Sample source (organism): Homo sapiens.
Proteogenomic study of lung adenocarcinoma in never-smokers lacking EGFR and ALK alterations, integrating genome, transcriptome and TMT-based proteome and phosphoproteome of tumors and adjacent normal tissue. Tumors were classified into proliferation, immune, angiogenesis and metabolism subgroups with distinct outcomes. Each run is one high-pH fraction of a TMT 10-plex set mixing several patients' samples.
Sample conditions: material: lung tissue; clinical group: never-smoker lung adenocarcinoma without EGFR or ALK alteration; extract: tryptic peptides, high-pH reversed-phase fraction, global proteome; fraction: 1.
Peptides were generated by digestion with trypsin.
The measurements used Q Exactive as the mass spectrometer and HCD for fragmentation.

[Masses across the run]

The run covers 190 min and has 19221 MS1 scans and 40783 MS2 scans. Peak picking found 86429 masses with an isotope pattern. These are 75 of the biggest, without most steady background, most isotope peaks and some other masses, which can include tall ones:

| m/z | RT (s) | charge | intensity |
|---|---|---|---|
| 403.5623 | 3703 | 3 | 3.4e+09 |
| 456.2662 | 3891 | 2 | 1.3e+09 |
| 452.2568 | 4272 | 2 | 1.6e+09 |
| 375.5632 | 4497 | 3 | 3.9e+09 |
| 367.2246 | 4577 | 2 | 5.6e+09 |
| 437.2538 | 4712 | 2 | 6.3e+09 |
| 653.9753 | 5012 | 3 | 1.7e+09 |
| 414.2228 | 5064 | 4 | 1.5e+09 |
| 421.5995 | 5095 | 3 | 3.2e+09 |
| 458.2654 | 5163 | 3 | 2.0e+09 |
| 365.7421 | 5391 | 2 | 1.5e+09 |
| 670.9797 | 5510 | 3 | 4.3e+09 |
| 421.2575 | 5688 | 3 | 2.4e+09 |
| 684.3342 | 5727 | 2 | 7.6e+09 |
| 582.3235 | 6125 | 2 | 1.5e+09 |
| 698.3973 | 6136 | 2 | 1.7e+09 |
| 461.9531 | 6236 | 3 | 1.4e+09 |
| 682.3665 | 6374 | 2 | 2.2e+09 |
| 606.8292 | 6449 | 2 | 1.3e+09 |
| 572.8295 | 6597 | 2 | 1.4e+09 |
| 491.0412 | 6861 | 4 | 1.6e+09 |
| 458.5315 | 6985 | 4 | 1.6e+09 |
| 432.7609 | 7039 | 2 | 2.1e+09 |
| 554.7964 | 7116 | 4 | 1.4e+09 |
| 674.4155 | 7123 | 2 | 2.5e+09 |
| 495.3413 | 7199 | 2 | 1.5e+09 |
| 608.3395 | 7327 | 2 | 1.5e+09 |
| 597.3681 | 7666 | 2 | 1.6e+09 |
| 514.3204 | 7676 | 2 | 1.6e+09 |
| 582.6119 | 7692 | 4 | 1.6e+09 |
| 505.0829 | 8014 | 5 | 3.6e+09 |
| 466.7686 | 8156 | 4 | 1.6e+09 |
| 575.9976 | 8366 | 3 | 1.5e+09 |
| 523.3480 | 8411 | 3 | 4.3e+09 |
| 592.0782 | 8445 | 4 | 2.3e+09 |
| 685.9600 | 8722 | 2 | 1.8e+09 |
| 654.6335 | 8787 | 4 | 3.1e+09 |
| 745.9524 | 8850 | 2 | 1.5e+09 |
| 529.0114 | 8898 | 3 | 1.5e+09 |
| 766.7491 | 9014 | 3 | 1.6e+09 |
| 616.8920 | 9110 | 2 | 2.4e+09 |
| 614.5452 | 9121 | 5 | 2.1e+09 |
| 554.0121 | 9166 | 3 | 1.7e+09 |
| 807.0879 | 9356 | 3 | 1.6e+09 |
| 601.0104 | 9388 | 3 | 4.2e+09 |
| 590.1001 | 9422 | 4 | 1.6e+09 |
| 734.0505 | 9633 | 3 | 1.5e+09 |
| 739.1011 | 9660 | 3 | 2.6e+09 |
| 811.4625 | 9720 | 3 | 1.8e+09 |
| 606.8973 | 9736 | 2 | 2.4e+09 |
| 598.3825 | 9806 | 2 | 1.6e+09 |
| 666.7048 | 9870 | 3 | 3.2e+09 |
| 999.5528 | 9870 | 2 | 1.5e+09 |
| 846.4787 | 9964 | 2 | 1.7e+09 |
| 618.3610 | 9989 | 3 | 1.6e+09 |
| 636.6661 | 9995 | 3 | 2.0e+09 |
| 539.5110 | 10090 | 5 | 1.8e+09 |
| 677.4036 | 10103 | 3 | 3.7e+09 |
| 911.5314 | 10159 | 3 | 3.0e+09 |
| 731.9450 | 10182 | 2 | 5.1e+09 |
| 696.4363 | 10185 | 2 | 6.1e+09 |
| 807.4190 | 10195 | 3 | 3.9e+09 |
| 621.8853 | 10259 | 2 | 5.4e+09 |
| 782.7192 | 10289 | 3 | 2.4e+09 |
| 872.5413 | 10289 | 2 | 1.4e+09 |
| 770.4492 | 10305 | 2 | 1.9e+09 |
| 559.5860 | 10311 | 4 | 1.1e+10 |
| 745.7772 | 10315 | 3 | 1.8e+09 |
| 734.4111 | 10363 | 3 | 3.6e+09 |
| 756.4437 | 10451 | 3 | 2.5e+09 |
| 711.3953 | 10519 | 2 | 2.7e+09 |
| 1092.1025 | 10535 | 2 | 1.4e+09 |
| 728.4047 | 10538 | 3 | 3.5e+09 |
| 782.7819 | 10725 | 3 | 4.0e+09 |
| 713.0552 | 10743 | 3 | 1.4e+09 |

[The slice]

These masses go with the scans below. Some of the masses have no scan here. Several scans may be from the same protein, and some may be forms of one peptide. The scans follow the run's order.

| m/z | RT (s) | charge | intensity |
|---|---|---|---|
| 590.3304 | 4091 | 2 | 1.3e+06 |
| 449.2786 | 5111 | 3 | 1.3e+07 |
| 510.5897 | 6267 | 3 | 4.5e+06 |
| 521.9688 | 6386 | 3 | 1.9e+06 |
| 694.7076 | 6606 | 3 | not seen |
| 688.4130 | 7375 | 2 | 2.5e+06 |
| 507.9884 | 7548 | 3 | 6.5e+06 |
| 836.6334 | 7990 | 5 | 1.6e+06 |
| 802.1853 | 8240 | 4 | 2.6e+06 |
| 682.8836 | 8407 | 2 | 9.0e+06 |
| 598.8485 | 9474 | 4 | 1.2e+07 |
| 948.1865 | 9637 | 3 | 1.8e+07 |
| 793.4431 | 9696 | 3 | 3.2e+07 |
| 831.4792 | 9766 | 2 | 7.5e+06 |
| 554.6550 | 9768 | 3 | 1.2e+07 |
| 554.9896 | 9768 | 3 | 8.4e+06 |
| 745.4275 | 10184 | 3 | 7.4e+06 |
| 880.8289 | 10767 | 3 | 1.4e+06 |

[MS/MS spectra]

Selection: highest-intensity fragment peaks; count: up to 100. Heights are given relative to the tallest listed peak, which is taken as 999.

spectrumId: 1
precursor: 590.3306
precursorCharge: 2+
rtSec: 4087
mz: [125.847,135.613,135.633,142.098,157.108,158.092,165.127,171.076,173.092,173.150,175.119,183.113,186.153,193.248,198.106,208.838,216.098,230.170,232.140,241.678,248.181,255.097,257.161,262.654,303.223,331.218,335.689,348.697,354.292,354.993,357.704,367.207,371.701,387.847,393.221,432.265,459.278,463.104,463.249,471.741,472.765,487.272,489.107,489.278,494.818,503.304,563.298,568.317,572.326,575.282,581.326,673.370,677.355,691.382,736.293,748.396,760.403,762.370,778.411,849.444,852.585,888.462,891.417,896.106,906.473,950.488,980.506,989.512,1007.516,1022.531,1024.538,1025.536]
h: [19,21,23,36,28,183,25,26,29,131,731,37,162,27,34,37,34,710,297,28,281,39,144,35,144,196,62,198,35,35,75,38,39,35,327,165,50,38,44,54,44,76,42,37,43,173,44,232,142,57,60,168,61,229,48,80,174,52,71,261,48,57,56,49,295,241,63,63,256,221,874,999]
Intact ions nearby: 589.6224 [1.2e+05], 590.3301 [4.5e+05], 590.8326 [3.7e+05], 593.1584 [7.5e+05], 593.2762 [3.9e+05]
Assignments: 175.119 y1+ +R; 489.278 y4+ +SQV; 677.355 y6+ +ST; 748.396 y7+ +A; 849.444 y8+ +T; 331.218 b1+ +(tmt)-T; 432.265 b2+ +T; 503.304 b3+ +A; 691.382 b5+ +ST; 778.411 b6+ +S; 906.473 b7+ +Q; 157.108 y1-H2O+; 158.092 y1-NH3+; 257.161 y2-NH3+; 572.326 b4-H2O+; 673.370 b5-H2O+; 760.403 b6-H2O+; 888.462 b7-H2O+; 303.223 a1+; 581.326 precursor-H2O++; 230.170 intact tag
Proposed peptides: {"(tmt)-TTASTSQVR": "secure, 99%"}
Source protein: Ferritin heavy chain (FTH1, P02794)

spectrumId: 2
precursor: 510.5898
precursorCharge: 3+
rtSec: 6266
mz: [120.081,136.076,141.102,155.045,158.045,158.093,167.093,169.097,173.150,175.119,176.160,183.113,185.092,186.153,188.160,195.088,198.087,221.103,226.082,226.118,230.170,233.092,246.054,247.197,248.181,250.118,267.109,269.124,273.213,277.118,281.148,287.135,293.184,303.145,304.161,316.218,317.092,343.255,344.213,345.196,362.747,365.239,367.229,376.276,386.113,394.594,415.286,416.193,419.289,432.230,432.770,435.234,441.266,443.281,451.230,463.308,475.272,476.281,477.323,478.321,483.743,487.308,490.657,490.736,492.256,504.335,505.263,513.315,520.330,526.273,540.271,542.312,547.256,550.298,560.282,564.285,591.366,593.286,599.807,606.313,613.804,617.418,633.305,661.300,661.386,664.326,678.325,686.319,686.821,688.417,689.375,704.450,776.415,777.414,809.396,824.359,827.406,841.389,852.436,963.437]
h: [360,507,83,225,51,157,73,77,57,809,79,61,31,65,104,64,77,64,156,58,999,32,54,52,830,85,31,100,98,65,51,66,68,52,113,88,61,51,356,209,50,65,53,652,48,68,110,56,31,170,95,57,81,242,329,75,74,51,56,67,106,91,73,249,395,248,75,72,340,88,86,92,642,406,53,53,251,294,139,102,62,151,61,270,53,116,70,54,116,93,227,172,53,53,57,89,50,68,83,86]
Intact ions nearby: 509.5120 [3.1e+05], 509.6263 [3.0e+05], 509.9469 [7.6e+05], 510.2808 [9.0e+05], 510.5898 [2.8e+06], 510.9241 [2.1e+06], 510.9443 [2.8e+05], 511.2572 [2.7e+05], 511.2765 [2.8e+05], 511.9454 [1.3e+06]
Assignments: 175.119 y1+ +R; 304.161 y2+ +E; 451.230 y3+ +F; 226.118 y3++; 550.298 y4+ +V; 435.234 y6++ +YR; 492.256 y7++ +N; 593.286 y9++ +SD; 345.196 b1+ +(tmt)-D; 432.230 b2+ +S; 547.256 b3+ +D; 661.300 b4+ +N; 824.359 b5+ +Y; 490.736 b6++ +R; 540.271 b7++ +V; 613.804 b8++ +F; 678.325 b9++ +E; 158.093 y1-NH3+; 287.135 y2-NH3+; 689.375 y5-NH3+; 852.436 y6-NH3+; 483.743 y7-NH3++; 963.437 b6-NH3+; 633.305 a4+; 120.081 imm F; 136.076 imm Y; 230.170 intact tag
Proposed peptides: {"(tmt)-DSDNYRVFER": "secure, 99%"}
Source protein: Endoplasmic reticulum resident protein 44 (ERP44, Q9BS26)
Probable co-eluting peptide: (tmt)-M(ox)QTFSPAGSK(tmt) [z=3] - 376.276 y1+; 463.308 y2+; 505.263 b2+; 520.330 y3+; 591.366 y4+; 606.313 b3+; 688.417 y5+

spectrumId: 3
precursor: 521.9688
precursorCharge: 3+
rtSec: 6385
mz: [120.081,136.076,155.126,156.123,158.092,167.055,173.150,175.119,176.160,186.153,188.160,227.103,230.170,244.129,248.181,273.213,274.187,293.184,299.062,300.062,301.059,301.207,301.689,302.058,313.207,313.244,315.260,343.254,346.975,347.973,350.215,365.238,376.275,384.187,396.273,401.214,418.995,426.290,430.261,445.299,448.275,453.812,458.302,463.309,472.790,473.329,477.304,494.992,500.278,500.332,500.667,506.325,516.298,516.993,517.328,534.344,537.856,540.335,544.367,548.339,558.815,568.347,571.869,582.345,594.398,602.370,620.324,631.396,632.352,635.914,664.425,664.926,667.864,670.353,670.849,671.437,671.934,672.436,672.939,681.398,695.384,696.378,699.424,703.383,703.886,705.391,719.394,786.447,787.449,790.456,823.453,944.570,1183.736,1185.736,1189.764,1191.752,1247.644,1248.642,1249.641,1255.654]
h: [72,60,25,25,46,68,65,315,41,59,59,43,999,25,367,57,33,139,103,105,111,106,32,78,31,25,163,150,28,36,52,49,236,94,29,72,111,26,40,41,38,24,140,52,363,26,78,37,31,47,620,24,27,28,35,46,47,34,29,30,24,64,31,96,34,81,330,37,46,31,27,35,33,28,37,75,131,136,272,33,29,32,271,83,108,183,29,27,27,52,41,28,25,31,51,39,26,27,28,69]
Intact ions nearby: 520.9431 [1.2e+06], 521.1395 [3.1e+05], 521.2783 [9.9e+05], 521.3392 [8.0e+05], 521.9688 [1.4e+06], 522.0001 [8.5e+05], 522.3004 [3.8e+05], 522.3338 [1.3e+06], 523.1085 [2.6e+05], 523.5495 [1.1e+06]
Assignments: 175.119 y1+ +R; 401.214 y3+ +PE; 944.570 y6+ +VSK(tmt); 472.790 y6++; 558.815 y8++ +GD; 632.352 y9++ +F; 301.207 b1+ +(tmt)-A; 448.275 b2+ +F; 620.324 b4+ +GD; 719.394 b5+ +V; 582.345 b7++ +SK(tmt); 158.092 y1-NH3+; 384.187 y3-NH3+; 430.261 b2-H2O+; 273.213 a1+; 477.304 a3+; 544.367 VSK(tmt) internal; 120.081 imm F; 230.170 intact tag
Proposed peptides: {"(tmt)-AFGDVSK(tmt)PER": "secure, 98%"}
Source protein: Endoplasmic reticulum resident protein 44 (ERP44, Q9BS26)

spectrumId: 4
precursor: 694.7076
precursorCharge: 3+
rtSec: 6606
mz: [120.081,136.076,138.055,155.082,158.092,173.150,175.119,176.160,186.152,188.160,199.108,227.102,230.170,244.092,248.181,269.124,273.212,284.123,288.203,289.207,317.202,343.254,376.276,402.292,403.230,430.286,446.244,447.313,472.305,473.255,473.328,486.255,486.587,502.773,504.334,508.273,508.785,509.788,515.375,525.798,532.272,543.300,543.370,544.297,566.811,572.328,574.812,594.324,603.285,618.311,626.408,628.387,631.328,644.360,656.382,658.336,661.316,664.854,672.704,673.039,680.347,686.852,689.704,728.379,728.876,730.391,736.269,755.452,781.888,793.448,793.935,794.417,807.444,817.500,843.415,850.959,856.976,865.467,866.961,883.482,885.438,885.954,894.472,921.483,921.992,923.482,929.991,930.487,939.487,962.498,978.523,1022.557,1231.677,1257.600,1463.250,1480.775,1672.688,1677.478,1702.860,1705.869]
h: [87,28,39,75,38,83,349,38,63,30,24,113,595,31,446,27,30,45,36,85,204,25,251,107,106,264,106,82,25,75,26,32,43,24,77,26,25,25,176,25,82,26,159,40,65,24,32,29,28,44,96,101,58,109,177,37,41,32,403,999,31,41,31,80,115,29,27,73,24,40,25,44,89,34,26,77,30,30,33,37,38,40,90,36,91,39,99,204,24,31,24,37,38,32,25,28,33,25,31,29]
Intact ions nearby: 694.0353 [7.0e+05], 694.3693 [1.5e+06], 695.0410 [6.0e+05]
Assignments: 175.119 y1+ +R; 403.230 y3+ +VE; 532.272 y4+ +E; 661.316 y5+ +E; 509.788 y6++ +K(tmt); 566.811 y7++ +N; 631.328 y8++ +E; 317.202 b1+ +(tmt)-S; 430.286 b2+ +L; 543.370 b3+ +I; 158.092 y1-NH3+; 686.852 y9-H2O++; 626.408 b4-CH4SO+; 755.452 b5-CH4SO+; 930.487 b6-H2O+; 289.207 a1+; 402.292 a2+; 515.375 a3+; 672.704 precursor-CH4SO+++; 730.391 EENK(tmt) internal; 230.170 intact tag; 673.039 precursor-CH4SO+++ isotope
Proposed peptides: {"(tmt)-SLIM(ox)EENK(tmt)EEVER as its M+2 isotope": "secure, 99%"}
Source protein: Multimerin-2 (MMRN2, Q9H8L6)

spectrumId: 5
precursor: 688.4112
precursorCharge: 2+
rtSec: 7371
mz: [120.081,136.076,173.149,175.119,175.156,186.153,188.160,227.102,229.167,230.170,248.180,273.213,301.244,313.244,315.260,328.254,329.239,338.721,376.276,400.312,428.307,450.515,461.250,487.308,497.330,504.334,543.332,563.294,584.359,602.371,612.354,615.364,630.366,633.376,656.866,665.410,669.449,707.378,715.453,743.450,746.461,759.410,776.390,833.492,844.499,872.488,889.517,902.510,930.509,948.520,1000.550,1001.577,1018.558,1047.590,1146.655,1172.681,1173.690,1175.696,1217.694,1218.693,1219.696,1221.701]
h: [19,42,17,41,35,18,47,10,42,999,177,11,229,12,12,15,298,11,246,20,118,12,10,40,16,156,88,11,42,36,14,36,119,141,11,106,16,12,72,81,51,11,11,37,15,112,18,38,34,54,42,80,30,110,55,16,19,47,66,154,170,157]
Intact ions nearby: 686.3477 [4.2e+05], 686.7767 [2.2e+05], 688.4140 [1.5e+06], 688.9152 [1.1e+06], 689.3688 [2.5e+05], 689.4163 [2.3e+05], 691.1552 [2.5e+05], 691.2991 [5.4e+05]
Assignments: 376.276 y1+ +K(tmt); 504.334 y2+ +Q; 633.376 y3+ +E; 746.461 y4+ +I; 833.492 y5+ +S; 948.520 y6+ +S(fo); 1047.590 y7+ +V; 329.239 b1+ +(tmt)-V; 428.307 b2+ +V; 543.332 b3+ +S(fo); 630.366 b4+ +S; 743.450 b5+ +I; 872.488 b6+ +E; 1000.550 b7+ +Q; 487.308 y2-NH3+; 615.364 y3-H2O+; 930.509 y6-H2O+; 612.354 b4-H2O+; 301.244 a1+; 400.312 a2+; 602.371 a4+; 715.453 a5+; 844.499 a6+; 230.170 intact tag
Proposed peptides: {"(tmt)-VVS(fo)SIEQK(tmt)": "probable, 90%"}
Source protein: 14-3-3 protein zeta/delta (YWHAZ, P63104)

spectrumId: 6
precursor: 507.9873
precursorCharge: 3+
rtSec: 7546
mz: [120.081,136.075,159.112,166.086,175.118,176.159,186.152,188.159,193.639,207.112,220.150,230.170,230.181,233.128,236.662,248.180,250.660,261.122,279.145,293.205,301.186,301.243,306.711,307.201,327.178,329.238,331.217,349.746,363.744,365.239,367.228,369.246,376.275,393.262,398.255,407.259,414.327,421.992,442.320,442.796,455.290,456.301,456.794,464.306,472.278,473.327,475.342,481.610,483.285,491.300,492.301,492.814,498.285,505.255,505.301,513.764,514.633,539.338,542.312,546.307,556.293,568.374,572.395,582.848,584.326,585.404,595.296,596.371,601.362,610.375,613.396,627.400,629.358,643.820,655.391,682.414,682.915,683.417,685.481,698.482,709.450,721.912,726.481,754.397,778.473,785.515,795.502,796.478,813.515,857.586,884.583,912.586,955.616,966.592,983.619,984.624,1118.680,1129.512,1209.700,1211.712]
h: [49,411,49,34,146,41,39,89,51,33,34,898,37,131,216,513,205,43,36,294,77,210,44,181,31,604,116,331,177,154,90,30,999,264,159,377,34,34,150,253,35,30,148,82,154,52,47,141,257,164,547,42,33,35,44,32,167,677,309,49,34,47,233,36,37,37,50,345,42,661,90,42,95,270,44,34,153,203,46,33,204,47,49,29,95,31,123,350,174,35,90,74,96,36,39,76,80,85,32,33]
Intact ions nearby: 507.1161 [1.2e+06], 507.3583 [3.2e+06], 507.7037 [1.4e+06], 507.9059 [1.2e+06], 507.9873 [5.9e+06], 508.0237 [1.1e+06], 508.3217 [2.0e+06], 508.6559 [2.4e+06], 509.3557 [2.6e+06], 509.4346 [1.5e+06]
Assignments: 376.275 y1+ +K(tmt); 539.338 y2+ +Y; 610.375 y3+ +A; 709.450 y4+ +V; 796.478 y5+ +S; 193.639 b1++ +(tmt)-R; 250.660 b2++ +N; 613.396 b3+ +L; 307.201 b3++; 726.481 b4+ +L; 363.744 b4++; 813.515 b5+ +S; 407.259 b5++; 912.586 b6+ +V; 456.794 b6++; 983.619 b7+ +A; 778.473 y5-H2O+; 1118.680 y8-H2O+; 483.285 b2-NH3+; 596.371 b3-NH3+; 795.502 b5-H2O+; 398.255 b5-H2O++; 966.592 b7-NH3+; 585.404 a3+; 698.482 a4+; 785.515 a5+; 884.583 a6+; 136.075 imm Y; 230.170 intact tag
Proposed peptides: {"(tmt)-RNLLSVAYK(tmt)": "secure, 99%"}
Source protein: 14-3-3 protein zeta/delta (YWHAZ, P63104) (or a close relative)

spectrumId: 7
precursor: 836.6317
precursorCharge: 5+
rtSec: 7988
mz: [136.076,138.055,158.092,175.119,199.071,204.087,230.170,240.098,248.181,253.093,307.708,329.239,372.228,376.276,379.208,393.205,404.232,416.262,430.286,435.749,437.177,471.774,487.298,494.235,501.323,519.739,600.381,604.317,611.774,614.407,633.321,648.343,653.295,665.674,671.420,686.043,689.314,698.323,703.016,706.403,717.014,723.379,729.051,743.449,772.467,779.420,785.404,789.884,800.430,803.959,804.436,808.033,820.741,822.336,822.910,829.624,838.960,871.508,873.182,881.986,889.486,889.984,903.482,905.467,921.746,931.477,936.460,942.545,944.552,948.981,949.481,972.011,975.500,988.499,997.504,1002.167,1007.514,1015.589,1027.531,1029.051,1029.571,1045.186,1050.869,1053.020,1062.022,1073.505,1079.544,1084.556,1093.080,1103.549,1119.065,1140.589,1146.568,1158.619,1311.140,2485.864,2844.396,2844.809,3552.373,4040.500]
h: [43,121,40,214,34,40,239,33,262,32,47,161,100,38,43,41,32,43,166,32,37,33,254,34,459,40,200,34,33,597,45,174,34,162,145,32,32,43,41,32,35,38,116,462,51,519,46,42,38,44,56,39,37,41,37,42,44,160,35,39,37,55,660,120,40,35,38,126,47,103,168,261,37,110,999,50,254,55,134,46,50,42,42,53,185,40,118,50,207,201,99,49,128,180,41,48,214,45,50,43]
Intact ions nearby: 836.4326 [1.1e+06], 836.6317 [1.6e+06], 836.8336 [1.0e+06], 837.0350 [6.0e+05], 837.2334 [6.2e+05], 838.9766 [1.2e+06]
Assignments: 175.119 y1+ +R; 416.262 y4+ +GLA; 487.298 y5+ +A; 600.381 y6+ +L; 671.420 y7+ +A; 772.467 y8+ +T; 944.552 y10+ +AT; 1015.589 y11+ +A; 779.420 y16++; 905.467 y18++ +HD; 948.981 y19++ +S; 997.504 y20++ +P; 1062.022 y21++ +E; 1007.514 y29+++; 1079.544 y31+++ +SE; 329.239 b1+ +(tmt)-V; 430.286 b2+ +T; 501.323 b3+ +A; 614.407 b4+ +L; 743.449 b5+ +E; 871.508 b6+ +Q; 942.545 b7+ +A; 1029.571 b8+ +S; 1158.619 b9+ +E; 838.960 b14++; 903.482 b15++ +E; 972.011 b16++ +H; 648.343 b16+++; 686.043 b17+++ +L; 1093.080 b18++ +E; 729.051 b18+++; 158.092 y1-NH3+; 988.499 y20-H2O++; 1053.020 y21-H2O++; 1084.556 b18-NH3++; 253.093 HD internal; 437.177 PSHD internal; 230.170 intact tag; 949.481 y19++ isotope
Proposed peptides: {"(tmt)-VTALEQASEPPRPAEHLEPSHDAGREEAATTALAGLAR as its M+1 isotope": "secure, 99%"}
Source protein: Multimerin-2 (MMRN2, Q9H8L6)

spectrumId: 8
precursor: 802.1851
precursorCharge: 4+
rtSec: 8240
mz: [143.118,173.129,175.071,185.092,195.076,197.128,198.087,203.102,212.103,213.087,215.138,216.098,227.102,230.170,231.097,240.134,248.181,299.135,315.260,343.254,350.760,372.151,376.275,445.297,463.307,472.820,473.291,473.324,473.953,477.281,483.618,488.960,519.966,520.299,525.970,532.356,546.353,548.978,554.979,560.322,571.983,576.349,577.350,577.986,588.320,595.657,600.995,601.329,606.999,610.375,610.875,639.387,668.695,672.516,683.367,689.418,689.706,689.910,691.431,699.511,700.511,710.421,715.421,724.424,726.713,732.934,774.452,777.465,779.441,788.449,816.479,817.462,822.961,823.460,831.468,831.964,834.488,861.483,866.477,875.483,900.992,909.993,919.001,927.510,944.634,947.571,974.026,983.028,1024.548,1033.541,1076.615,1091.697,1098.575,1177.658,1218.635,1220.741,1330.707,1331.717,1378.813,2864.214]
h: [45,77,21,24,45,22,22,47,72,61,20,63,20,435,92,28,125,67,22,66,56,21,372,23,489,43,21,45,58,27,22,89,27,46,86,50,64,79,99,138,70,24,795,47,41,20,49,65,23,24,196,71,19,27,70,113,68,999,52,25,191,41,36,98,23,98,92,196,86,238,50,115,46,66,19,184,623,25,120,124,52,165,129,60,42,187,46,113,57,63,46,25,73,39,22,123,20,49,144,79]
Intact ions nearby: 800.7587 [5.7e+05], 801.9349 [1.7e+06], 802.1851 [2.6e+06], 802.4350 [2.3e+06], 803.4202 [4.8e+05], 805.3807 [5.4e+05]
Assignments: 376.275 y1+ +K(tmt); 463.307 y2+ +S; 577.350 y3+ +N; 777.465 y5+ +SL; 834.488 y6+ +G; 947.571 y7+ +I; 1076.615 y8+ +E; 1177.658 y9+ +T; 343.254 b1+ +(tmt)-L; 700.511 b2+ +K(tmt); 350.760 b2++; 944.634 b4+ +PF; 472.820 b4++; 1091.697 b5+ +F; 546.353 b5++; 1220.741 b6+ +E; 610.875 b6++; 639.387 b7++ +G; 445.297 y2-H2O+; 560.322 y3-NH3+; 816.479 y6-H2O+; 817.462 y6-NH3+; 315.260 a1+; 672.516 a2+; 230.170 intact tag; 473.324 b4++ isotope
Proposed peptides: {"(tmt)-LK(tmt)PFFEGM(ox)SQSSSQTEIGSLNSK(tmt)": "probable, 90%"}
Source protein: Phosphofurin acidic cluster sorting protein 1 (PACS1, Q6VY07)

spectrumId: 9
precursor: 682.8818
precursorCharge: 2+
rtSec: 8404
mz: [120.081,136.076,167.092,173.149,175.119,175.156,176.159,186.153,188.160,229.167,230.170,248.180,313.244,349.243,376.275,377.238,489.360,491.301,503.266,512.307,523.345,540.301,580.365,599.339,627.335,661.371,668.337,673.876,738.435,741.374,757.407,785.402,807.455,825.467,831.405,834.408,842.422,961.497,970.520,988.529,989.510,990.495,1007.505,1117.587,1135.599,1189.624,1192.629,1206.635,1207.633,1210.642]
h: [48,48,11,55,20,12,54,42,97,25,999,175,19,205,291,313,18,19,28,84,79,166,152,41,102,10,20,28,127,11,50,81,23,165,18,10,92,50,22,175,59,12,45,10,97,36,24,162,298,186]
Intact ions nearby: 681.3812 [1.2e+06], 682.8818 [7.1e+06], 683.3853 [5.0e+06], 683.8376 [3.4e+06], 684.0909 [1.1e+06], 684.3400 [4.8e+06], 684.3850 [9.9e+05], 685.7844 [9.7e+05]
Assignments: 376.275 y1+ +K(tmt); 523.345 y2+ +F; 580.365 y3+ +G; 738.435 y5+ +GT; 825.467 y6+ +S; 988.529 y7+ +Y; 377.238 b1+ +(tmt)-F; 540.301 b2+ +Y; 627.335 b3+ +S; 785.402 b5+ +GT; 842.422 b6+ +G; 807.455 y6-H2O+; 970.520 y7-H2O+; 349.243 a1+; 512.307 a2+; 599.339 a3+; 757.407 a5+; 673.876 precursor-H2O++; 120.081 imm F; 136.076 imm Y; 230.170 intact tag
Proposed peptides: {"(tmt)-FYSGTGFK(tmt)": "secure, 99%"}
Source protein: V-type proton ATPase 116 kDa subunit a 1 (ATP6V0A1, Q93050)

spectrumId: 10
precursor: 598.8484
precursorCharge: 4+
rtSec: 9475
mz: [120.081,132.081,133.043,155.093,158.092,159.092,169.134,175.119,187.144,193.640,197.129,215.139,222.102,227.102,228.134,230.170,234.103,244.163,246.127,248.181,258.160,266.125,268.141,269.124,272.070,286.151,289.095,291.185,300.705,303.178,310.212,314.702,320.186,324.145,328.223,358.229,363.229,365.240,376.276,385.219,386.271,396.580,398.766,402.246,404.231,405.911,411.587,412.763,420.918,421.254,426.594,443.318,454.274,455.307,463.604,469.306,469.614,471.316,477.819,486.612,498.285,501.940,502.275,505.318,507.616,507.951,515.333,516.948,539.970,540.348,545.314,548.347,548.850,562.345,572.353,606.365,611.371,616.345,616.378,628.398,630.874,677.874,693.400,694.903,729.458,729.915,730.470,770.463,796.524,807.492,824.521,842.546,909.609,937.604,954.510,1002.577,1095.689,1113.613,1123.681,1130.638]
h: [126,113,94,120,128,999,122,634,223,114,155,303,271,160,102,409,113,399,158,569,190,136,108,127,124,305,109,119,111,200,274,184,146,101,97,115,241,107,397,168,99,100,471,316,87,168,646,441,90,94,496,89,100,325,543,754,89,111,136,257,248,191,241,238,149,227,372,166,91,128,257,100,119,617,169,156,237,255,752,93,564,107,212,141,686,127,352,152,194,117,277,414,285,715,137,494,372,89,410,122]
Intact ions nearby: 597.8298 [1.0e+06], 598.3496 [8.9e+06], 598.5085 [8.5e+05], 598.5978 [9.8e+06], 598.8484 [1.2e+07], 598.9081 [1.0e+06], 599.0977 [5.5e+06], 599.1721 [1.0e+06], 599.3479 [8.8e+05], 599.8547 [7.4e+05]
Assignments: 175.119 y1+ +R; 303.178 y2+ +Q; 402.246 y3+ +V; 515.333 y4+ +L; 616.378 y5+ +T; 729.458 y6+ +L; 842.546 y7+ +L; 1002.577 y8+ +C(cam); 1130.638 y9+ +Q; 386.271 b1+ +(tmt)-R; 193.640 b1++; 258.160 b2++ +E; 628.398 b3+ +L; 314.702 b3++; 363.229 b4++ +P; 824.521 b5+ +V; 412.763 b5++; 937.604 b6+ +L; 469.306 b6++; 1123.681 b7+ +W; 562.345 b7++; 630.874 b8++ +H; 420.918 b8+++; 694.903 b9++ +Q; 463.604 b9+++; 516.948 b10+++ +C(cam); 158.092 y1-NH3+; 286.151 y2-NH3+; 385.219 y3-NH3+; 1113.613 y9-NH3+; 498.285 b2-NH3+; 611.371 b3-NH3+; 807.492 b5-NH3+; 796.524 a5+; 909.609 a6+; 1095.689 a7+; 169.134 PV-CO internal; 187.144 LT-CO internal; 197.129 PV internal; 215.139 LT internal; 228.134 VQ internal; 266.125 HQ internal; 289.095 QC(cam) internal; 310.212 LPV internal; 324.145 WH internal; 328.223 LLT internal; 133.043 imm C(cam); 159.092 imm W; 230.170 intact tag; 421.254 b8+++ isotope
Proposed peptides: {"(tmt)-RELPVLWHQC(cam)LLTLVQR as its M+2 isotope": "secure, 99%"}
Source protein: Bystin (BYSL, Q13895)

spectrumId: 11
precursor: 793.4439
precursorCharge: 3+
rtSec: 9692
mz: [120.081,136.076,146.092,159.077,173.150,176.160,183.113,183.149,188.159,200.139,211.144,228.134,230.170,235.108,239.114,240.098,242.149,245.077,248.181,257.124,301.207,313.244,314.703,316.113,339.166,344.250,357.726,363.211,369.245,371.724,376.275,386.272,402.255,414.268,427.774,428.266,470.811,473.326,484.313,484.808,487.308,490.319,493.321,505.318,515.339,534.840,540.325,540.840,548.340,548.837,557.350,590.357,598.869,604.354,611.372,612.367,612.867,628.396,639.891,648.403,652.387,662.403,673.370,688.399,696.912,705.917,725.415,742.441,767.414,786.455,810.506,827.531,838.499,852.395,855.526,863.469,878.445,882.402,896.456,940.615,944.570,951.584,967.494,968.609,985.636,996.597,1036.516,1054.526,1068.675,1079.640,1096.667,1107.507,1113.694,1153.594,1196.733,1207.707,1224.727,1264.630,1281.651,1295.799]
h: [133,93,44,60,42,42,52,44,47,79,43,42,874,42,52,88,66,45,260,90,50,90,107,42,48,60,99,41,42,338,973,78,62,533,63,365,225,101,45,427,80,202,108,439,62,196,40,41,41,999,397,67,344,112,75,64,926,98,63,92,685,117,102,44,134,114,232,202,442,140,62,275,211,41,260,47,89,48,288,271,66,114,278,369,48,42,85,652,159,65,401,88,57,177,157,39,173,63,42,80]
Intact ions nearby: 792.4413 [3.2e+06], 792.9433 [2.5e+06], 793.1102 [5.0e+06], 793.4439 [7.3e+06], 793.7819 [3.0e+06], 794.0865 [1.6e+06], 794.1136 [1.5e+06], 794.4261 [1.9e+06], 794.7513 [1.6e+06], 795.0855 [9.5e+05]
Assignments: 376.275 y1+ +K(tmt); 505.318 y2+ +E; 652.387 y3+ +F; 767.414 y4+ +D; 896.456 y5+ +E; 967.494 y6+ +A; 1054.526 y7+ +S; 1153.594 y8+ +V; 1281.651 y9+ +Q; 386.272 b1+ +(tmt)-R; 628.396 b3+ +LE; 314.703 b3++; 742.441 b4+ +N; 371.724 b4++; 855.526 b5+ +L; 428.266 b5++; 968.609 b6+ +L; 484.808 b6++; 1096.667 b7+ +Q; 548.837 b7++; 1224.727 b8+ +Q; 612.867 b8++; 662.403 b9++ +V; 705.917 b10++ +S; 863.469 b13++ +AED; 487.308 y2-H2O+; 878.445 y5-H2O+; 1036.516 y7-H2O+; 1264.630 y9-NH3+; 611.372 b3-NH3+; 725.415 b4-NH3+; 363.211 b4-NH3++; 838.499 b5-NH3+; 951.584 b6-NH3+; 1079.640 b7-NH3+; 540.325 b7-NH3++; 1207.707 b8-NH3+; 604.354 b8-NH3++; 696.912 b10-H2O++; 827.531 a5+; 940.615 a6+; 1068.675 a7+; 1196.733 a8+; 159.077 SA internal; 200.139 NL-CO internal; 228.134 NL internal; 242.149 LQ internal; 245.077 ED internal; 257.124 QQ internal; 316.113 AED internal; 120.081 imm F; 230.170 intact tag
Proposed peptides: {"(tmt)-RLENLLQQVSAEDFEK(tmt) as its M+1 isotope": "secure, 99%"}
Source protein: Dedicator of cytokinesis protein 8 (DOCK8, Q8NF50)

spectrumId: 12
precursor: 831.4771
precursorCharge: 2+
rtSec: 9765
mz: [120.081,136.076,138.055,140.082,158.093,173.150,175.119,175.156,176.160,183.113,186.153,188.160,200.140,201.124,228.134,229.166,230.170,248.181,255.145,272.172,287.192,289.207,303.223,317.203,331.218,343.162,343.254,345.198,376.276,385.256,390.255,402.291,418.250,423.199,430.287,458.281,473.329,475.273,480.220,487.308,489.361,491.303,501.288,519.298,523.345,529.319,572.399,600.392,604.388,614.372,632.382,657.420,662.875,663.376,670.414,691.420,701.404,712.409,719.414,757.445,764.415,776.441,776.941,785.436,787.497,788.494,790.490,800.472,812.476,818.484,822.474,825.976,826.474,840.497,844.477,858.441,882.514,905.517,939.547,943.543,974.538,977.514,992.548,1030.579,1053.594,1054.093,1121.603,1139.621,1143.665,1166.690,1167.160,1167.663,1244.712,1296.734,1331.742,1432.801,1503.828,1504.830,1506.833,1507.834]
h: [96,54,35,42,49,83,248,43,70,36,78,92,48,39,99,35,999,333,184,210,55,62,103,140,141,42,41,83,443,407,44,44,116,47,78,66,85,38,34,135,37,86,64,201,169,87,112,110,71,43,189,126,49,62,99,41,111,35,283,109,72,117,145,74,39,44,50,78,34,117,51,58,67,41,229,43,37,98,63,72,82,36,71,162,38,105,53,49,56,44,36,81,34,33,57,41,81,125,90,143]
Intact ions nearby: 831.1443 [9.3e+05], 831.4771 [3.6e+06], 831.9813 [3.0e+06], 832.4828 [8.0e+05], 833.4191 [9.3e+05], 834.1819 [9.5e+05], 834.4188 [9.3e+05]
Assignments: 376.276 y1+ +K(tmt); 523.345 y2+ +F; 670.414 y3+ +F; 757.445 y4+ +S; 844.477 y5+ +S; 943.543 y6+ +V; 1030.579 y7+ +S; 1143.665 y8+ +L; 1244.712 y9+ +T; 1331.742 y10+ +S; 331.218 b1+ +(tmt)-T; 418.250 b2+ +S; 519.298 b3+ +T; 632.382 b4+ +L; 719.414 b5+ +S; 818.484 b6+ +V; 905.517 b7+ +S; 992.548 b8+ +S; 1139.621 b9+ +F; 826.474 y5-H2O+; 501.288 b3-H2O+; 614.372 b4-H2O+; 701.404 b5-H2O+; 800.472 b6-H2O+; 974.538 b8-H2O+; 1121.603 b9-H2O+; 303.223 a1+; 390.255 a2+; 491.303 a3+; 604.388 a4+; 691.420 a5+; 790.490 a6+; 822.474 precursor-H2O++; 120.081 imm F; 230.170 intact tag
Proposed peptides: {"(tmt)-TSTLSVSSFFK(tmt)": "secure, 99%"}
Source protein: Dedicator of cytokinesis protein 8 (DOCK8, Q8NF50)

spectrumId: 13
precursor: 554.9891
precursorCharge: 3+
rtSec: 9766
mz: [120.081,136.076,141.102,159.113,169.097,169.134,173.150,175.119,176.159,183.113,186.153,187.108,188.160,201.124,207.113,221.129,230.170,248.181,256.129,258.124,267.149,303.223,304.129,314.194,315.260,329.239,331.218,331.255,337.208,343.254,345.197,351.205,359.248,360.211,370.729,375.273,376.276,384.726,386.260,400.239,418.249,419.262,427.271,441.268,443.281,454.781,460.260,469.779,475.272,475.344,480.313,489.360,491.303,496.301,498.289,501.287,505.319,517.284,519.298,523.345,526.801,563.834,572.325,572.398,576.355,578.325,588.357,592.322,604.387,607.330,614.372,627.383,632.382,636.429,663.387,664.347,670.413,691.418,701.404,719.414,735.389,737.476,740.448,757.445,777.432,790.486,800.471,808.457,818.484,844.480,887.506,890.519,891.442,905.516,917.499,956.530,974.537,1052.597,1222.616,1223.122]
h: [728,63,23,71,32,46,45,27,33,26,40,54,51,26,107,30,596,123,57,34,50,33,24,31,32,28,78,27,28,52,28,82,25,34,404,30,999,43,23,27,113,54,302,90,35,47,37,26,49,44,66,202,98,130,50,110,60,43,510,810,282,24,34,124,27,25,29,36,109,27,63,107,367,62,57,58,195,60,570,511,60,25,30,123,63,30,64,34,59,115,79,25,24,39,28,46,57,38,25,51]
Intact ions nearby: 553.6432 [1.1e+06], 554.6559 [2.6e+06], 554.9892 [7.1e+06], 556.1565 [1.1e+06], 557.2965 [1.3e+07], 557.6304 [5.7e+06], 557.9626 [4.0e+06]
Assignments: 376.276 y1+ +K(tmt); 523.345 y2+ +F; 670.413 y3+ +F; 757.445 y4+ +S; 844.480 y5+ +S; 331.218 b1+ +(tmt)-T; 418.249 b2+ +S; 519.298 b3+ +T; 632.382 b4+ +L; 719.414 b5+ +S; 818.484 b6+ +V; 905.516 b7+ +S; 359.248 y1-NH3+; 400.239 b2-H2O+; 501.287 b3-H2O+; 614.372 b4-H2O+; 701.404 b5-H2O+; 800.471 b6-H2O+; 887.506 b7-H2O+; 974.537 b8-H2O+; 303.223 a1+; 491.303 a3+; 604.387 a4+; 691.418 a5+; 790.486 a6+; 159.113 SV-CO internal; 169.097 SV-H2O internal; 183.113 LS-H2O internal; 187.108 SV internal; 201.124 LS internal; 120.081 imm F; 230.170 intact tag
Proposed peptides: {"(tmt)-TSTLSVSSFFK(tmt) as its M+1 isotope": "secure, 99%"}
Source protein: Dedicator of cytokinesis protein 8 (DOCK8, Q8NF50)

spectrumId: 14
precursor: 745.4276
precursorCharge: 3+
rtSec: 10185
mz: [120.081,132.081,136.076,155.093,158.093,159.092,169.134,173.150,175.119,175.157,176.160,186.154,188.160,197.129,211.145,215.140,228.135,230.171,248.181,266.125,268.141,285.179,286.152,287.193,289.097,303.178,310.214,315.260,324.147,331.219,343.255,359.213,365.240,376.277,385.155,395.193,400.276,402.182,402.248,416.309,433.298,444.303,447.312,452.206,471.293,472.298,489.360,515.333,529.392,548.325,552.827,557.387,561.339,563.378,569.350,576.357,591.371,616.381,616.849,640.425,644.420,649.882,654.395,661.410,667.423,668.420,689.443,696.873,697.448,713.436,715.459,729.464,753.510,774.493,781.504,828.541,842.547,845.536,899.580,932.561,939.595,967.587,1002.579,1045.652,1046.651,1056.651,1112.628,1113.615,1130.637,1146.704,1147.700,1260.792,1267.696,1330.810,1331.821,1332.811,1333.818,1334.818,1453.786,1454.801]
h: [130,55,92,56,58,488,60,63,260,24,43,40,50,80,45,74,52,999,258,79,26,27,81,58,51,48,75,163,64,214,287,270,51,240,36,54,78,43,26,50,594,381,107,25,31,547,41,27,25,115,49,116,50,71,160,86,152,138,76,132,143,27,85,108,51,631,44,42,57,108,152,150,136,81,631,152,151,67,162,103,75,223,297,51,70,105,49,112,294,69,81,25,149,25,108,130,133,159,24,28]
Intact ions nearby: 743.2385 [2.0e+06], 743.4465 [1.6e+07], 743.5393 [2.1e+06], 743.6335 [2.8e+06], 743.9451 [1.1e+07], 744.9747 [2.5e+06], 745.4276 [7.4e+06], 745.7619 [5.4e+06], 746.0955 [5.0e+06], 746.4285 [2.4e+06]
Assignments: 175.119 y1+ +R; 303.178 y2+ +Q; 402.248 y3+ +V; 515.333 y4+ +L; 616.381 y5+ +T; 729.464 y6+ +L; 842.547 y7+ +L; 1002.579 y8+ +C(cam); 1130.637 y9+ +Q; 1267.696 y10+ +H; 1453.786 y11+ +W; 359.213 b1+ +(tmt)-E; 472.298 b2+ +L; 569.350 b3+ +P; 668.420 b4+ +V; 781.504 b5+ +L; 967.587 b6+ +W; 552.827 b7++ +H; 616.849 b8++ +Q; 696.873 b9++ +C(cam); 158.093 y1-NH3+; 286.152 y2-NH3+; 1112.628 y9-H2O+; 1113.615 y9-NH3+; 331.219 a1+; 444.303 a2+; 640.425 a4+; 753.510 a5+; 939.595 a6+; 169.134 PV-CO internal; 197.129 PV internal; 211.145 LP internal; 215.140 LT internal; 228.135 VQ internal; 266.125 HQ internal; 289.097 QC(cam) internal; 310.214 LPV internal; 324.147 WH internal; 402.182 QC(cam)L internal; 452.206 WHQ internal; 159.092 imm W; 230.171 intact tag; 1454.801 y11+ isotope
Proposed peptides: {"(tmt)-ELPVLWHQC(cam)LLTLVQR": "secure, 99%"}
Source protein: Bystin (BYSL, Q13895)

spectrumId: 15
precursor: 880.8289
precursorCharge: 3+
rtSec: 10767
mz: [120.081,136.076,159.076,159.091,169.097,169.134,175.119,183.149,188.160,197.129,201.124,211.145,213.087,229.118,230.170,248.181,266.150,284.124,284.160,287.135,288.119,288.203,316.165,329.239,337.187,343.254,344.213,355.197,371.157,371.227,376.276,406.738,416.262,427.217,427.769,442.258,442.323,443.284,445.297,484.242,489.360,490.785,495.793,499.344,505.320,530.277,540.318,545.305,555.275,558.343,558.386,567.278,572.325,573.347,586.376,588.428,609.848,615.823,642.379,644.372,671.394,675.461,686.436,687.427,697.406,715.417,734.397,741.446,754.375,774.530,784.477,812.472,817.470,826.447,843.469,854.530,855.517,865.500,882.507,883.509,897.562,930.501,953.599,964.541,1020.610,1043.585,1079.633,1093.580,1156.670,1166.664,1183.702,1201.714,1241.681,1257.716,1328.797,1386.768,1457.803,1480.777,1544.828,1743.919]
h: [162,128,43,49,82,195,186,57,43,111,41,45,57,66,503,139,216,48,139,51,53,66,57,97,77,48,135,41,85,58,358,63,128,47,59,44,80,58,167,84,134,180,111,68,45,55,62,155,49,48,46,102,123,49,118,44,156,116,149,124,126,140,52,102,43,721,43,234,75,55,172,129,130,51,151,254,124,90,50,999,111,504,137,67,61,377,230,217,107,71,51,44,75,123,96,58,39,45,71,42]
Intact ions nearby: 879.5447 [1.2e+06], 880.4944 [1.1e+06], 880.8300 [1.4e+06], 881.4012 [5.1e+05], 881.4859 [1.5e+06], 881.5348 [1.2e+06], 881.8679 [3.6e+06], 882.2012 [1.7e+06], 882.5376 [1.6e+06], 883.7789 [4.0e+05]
Assignments: 376.276 y1+ +K(tmt); 505.320 y2+ +E; 495.793 y6++; 609.848 y8++ +VE; 1480.777 y10+ +FD; 344.213 b1+ +(tmt)-N; 443.284 b2+ +V; 572.325 b3+ +E; 671.394 b4+ +V; 784.477 b5+ +L; 897.562 b6+ +I; 120.081 imm F; 136.076 imm Y; 230.170 intact tag
Proposed peptides: {"(tmt)-NVEVLIYVFDVESRELEK(tmt) as its M+1 isotope": "secure, 98%"}
Source protein: Ras-related GTP-binding protein A (RRAGA, Q7L523) (or a close relative)

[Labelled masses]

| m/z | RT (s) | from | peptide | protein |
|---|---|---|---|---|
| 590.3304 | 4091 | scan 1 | (tmt)-TTASTSQVR | FTH1 |
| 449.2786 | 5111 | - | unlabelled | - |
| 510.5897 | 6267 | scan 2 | (tmt)-DSDNYRVFER | ERP44 |
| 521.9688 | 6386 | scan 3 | (tmt)-AFGDVSK(tmt)PER | ERP44 |
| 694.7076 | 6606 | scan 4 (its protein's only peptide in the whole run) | (tmt)-SLIM(ox)EENK(tmt)EEVER as its M+2 isotope | MMRN2 (rests on one peptide) |
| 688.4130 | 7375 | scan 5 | (tmt)-VVS(fo)SIEQK(tmt) | YWHAZ |
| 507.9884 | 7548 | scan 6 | (tmt)-RNLLSVAYK(tmt) | YWHAZ (or a close relative) |
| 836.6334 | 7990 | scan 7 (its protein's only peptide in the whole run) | (tmt)-VTALEQASEPPRPAEHLEPSHDAGREEAATTALAGLAR as its M+1 isotope | MMRN2 (rests on one peptide) |
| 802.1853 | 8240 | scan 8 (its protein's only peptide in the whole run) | (tmt)-LK(tmt)PFFEGM(ox)SQSSSQTEIGSLNSK(tmt) | PACS1 (rests on one peptide) |
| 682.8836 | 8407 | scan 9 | (tmt)-FYSGTGFK(tmt) | ATP6V0A1 |
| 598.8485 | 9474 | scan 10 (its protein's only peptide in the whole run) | (tmt)-RELPVLWHQC(cam)LLTLVQR as its M+2 isotope | BYSL (rests on one peptide) |
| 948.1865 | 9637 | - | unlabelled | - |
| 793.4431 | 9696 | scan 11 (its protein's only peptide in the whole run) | (tmt)-RLENLLQQVSAEDFEK(tmt) as its M+1 isotope | DOCK8 (rests on one peptide) |
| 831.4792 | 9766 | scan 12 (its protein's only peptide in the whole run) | (tmt)-TSTLSVSSFFK(tmt) | DOCK8 (rests on one peptide) |
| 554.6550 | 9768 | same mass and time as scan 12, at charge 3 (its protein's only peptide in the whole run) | (tmt)-TSTLSVSSFFK(tmt) | DOCK8 (rests on one peptide) |
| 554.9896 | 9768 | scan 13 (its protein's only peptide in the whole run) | (tmt)-TSTLSVSSFFK(tmt) as its M+1 isotope | DOCK8 (rests on one peptide) |
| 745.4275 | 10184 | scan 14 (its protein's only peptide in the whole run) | (tmt)-ELPVLWHQC(cam)LLTLVQR | BYSL (rests on one peptide) |
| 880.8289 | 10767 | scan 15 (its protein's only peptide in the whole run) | (tmt)-NVEVLIYVFDVESRELEK(tmt) as its M+1 isotope | RRAGA (or a close relative) (rests on one peptide) |

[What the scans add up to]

- Scans 2 and 3: 2 peptides of Endoplasmic reticulum resident protein 44 (ERP44, Q9BS26). These scans cover residues 171-180 and 194-203 of its 406 residues.
- Scans 4 and 7: 2 peptides of Multimerin-2 (MMRN2, Q9H8L6). These scans cover residues 454-466 and 662-699 of its 949 residues.
- Scans 5 and 6: 2 peptides of 14-3-3 protein zeta/delta (YWHAZ, P63104). These scans cover residues 41-49 and 61-68 of its 245 residues. 1 of the peptides could also come from a close relative.
- Scans 10 and 14: 2 peptides of Bystin (BYSL, Q13895). These scans cover residues 372-388 of its 437 residues.
- Scans 11, 12 and 13: 2 peptides of Dedicator of cytokinesis protein 8 (DOCK8, Q8NF50). These scans cover residues 209-224 and 463-473 of its 2099 residues.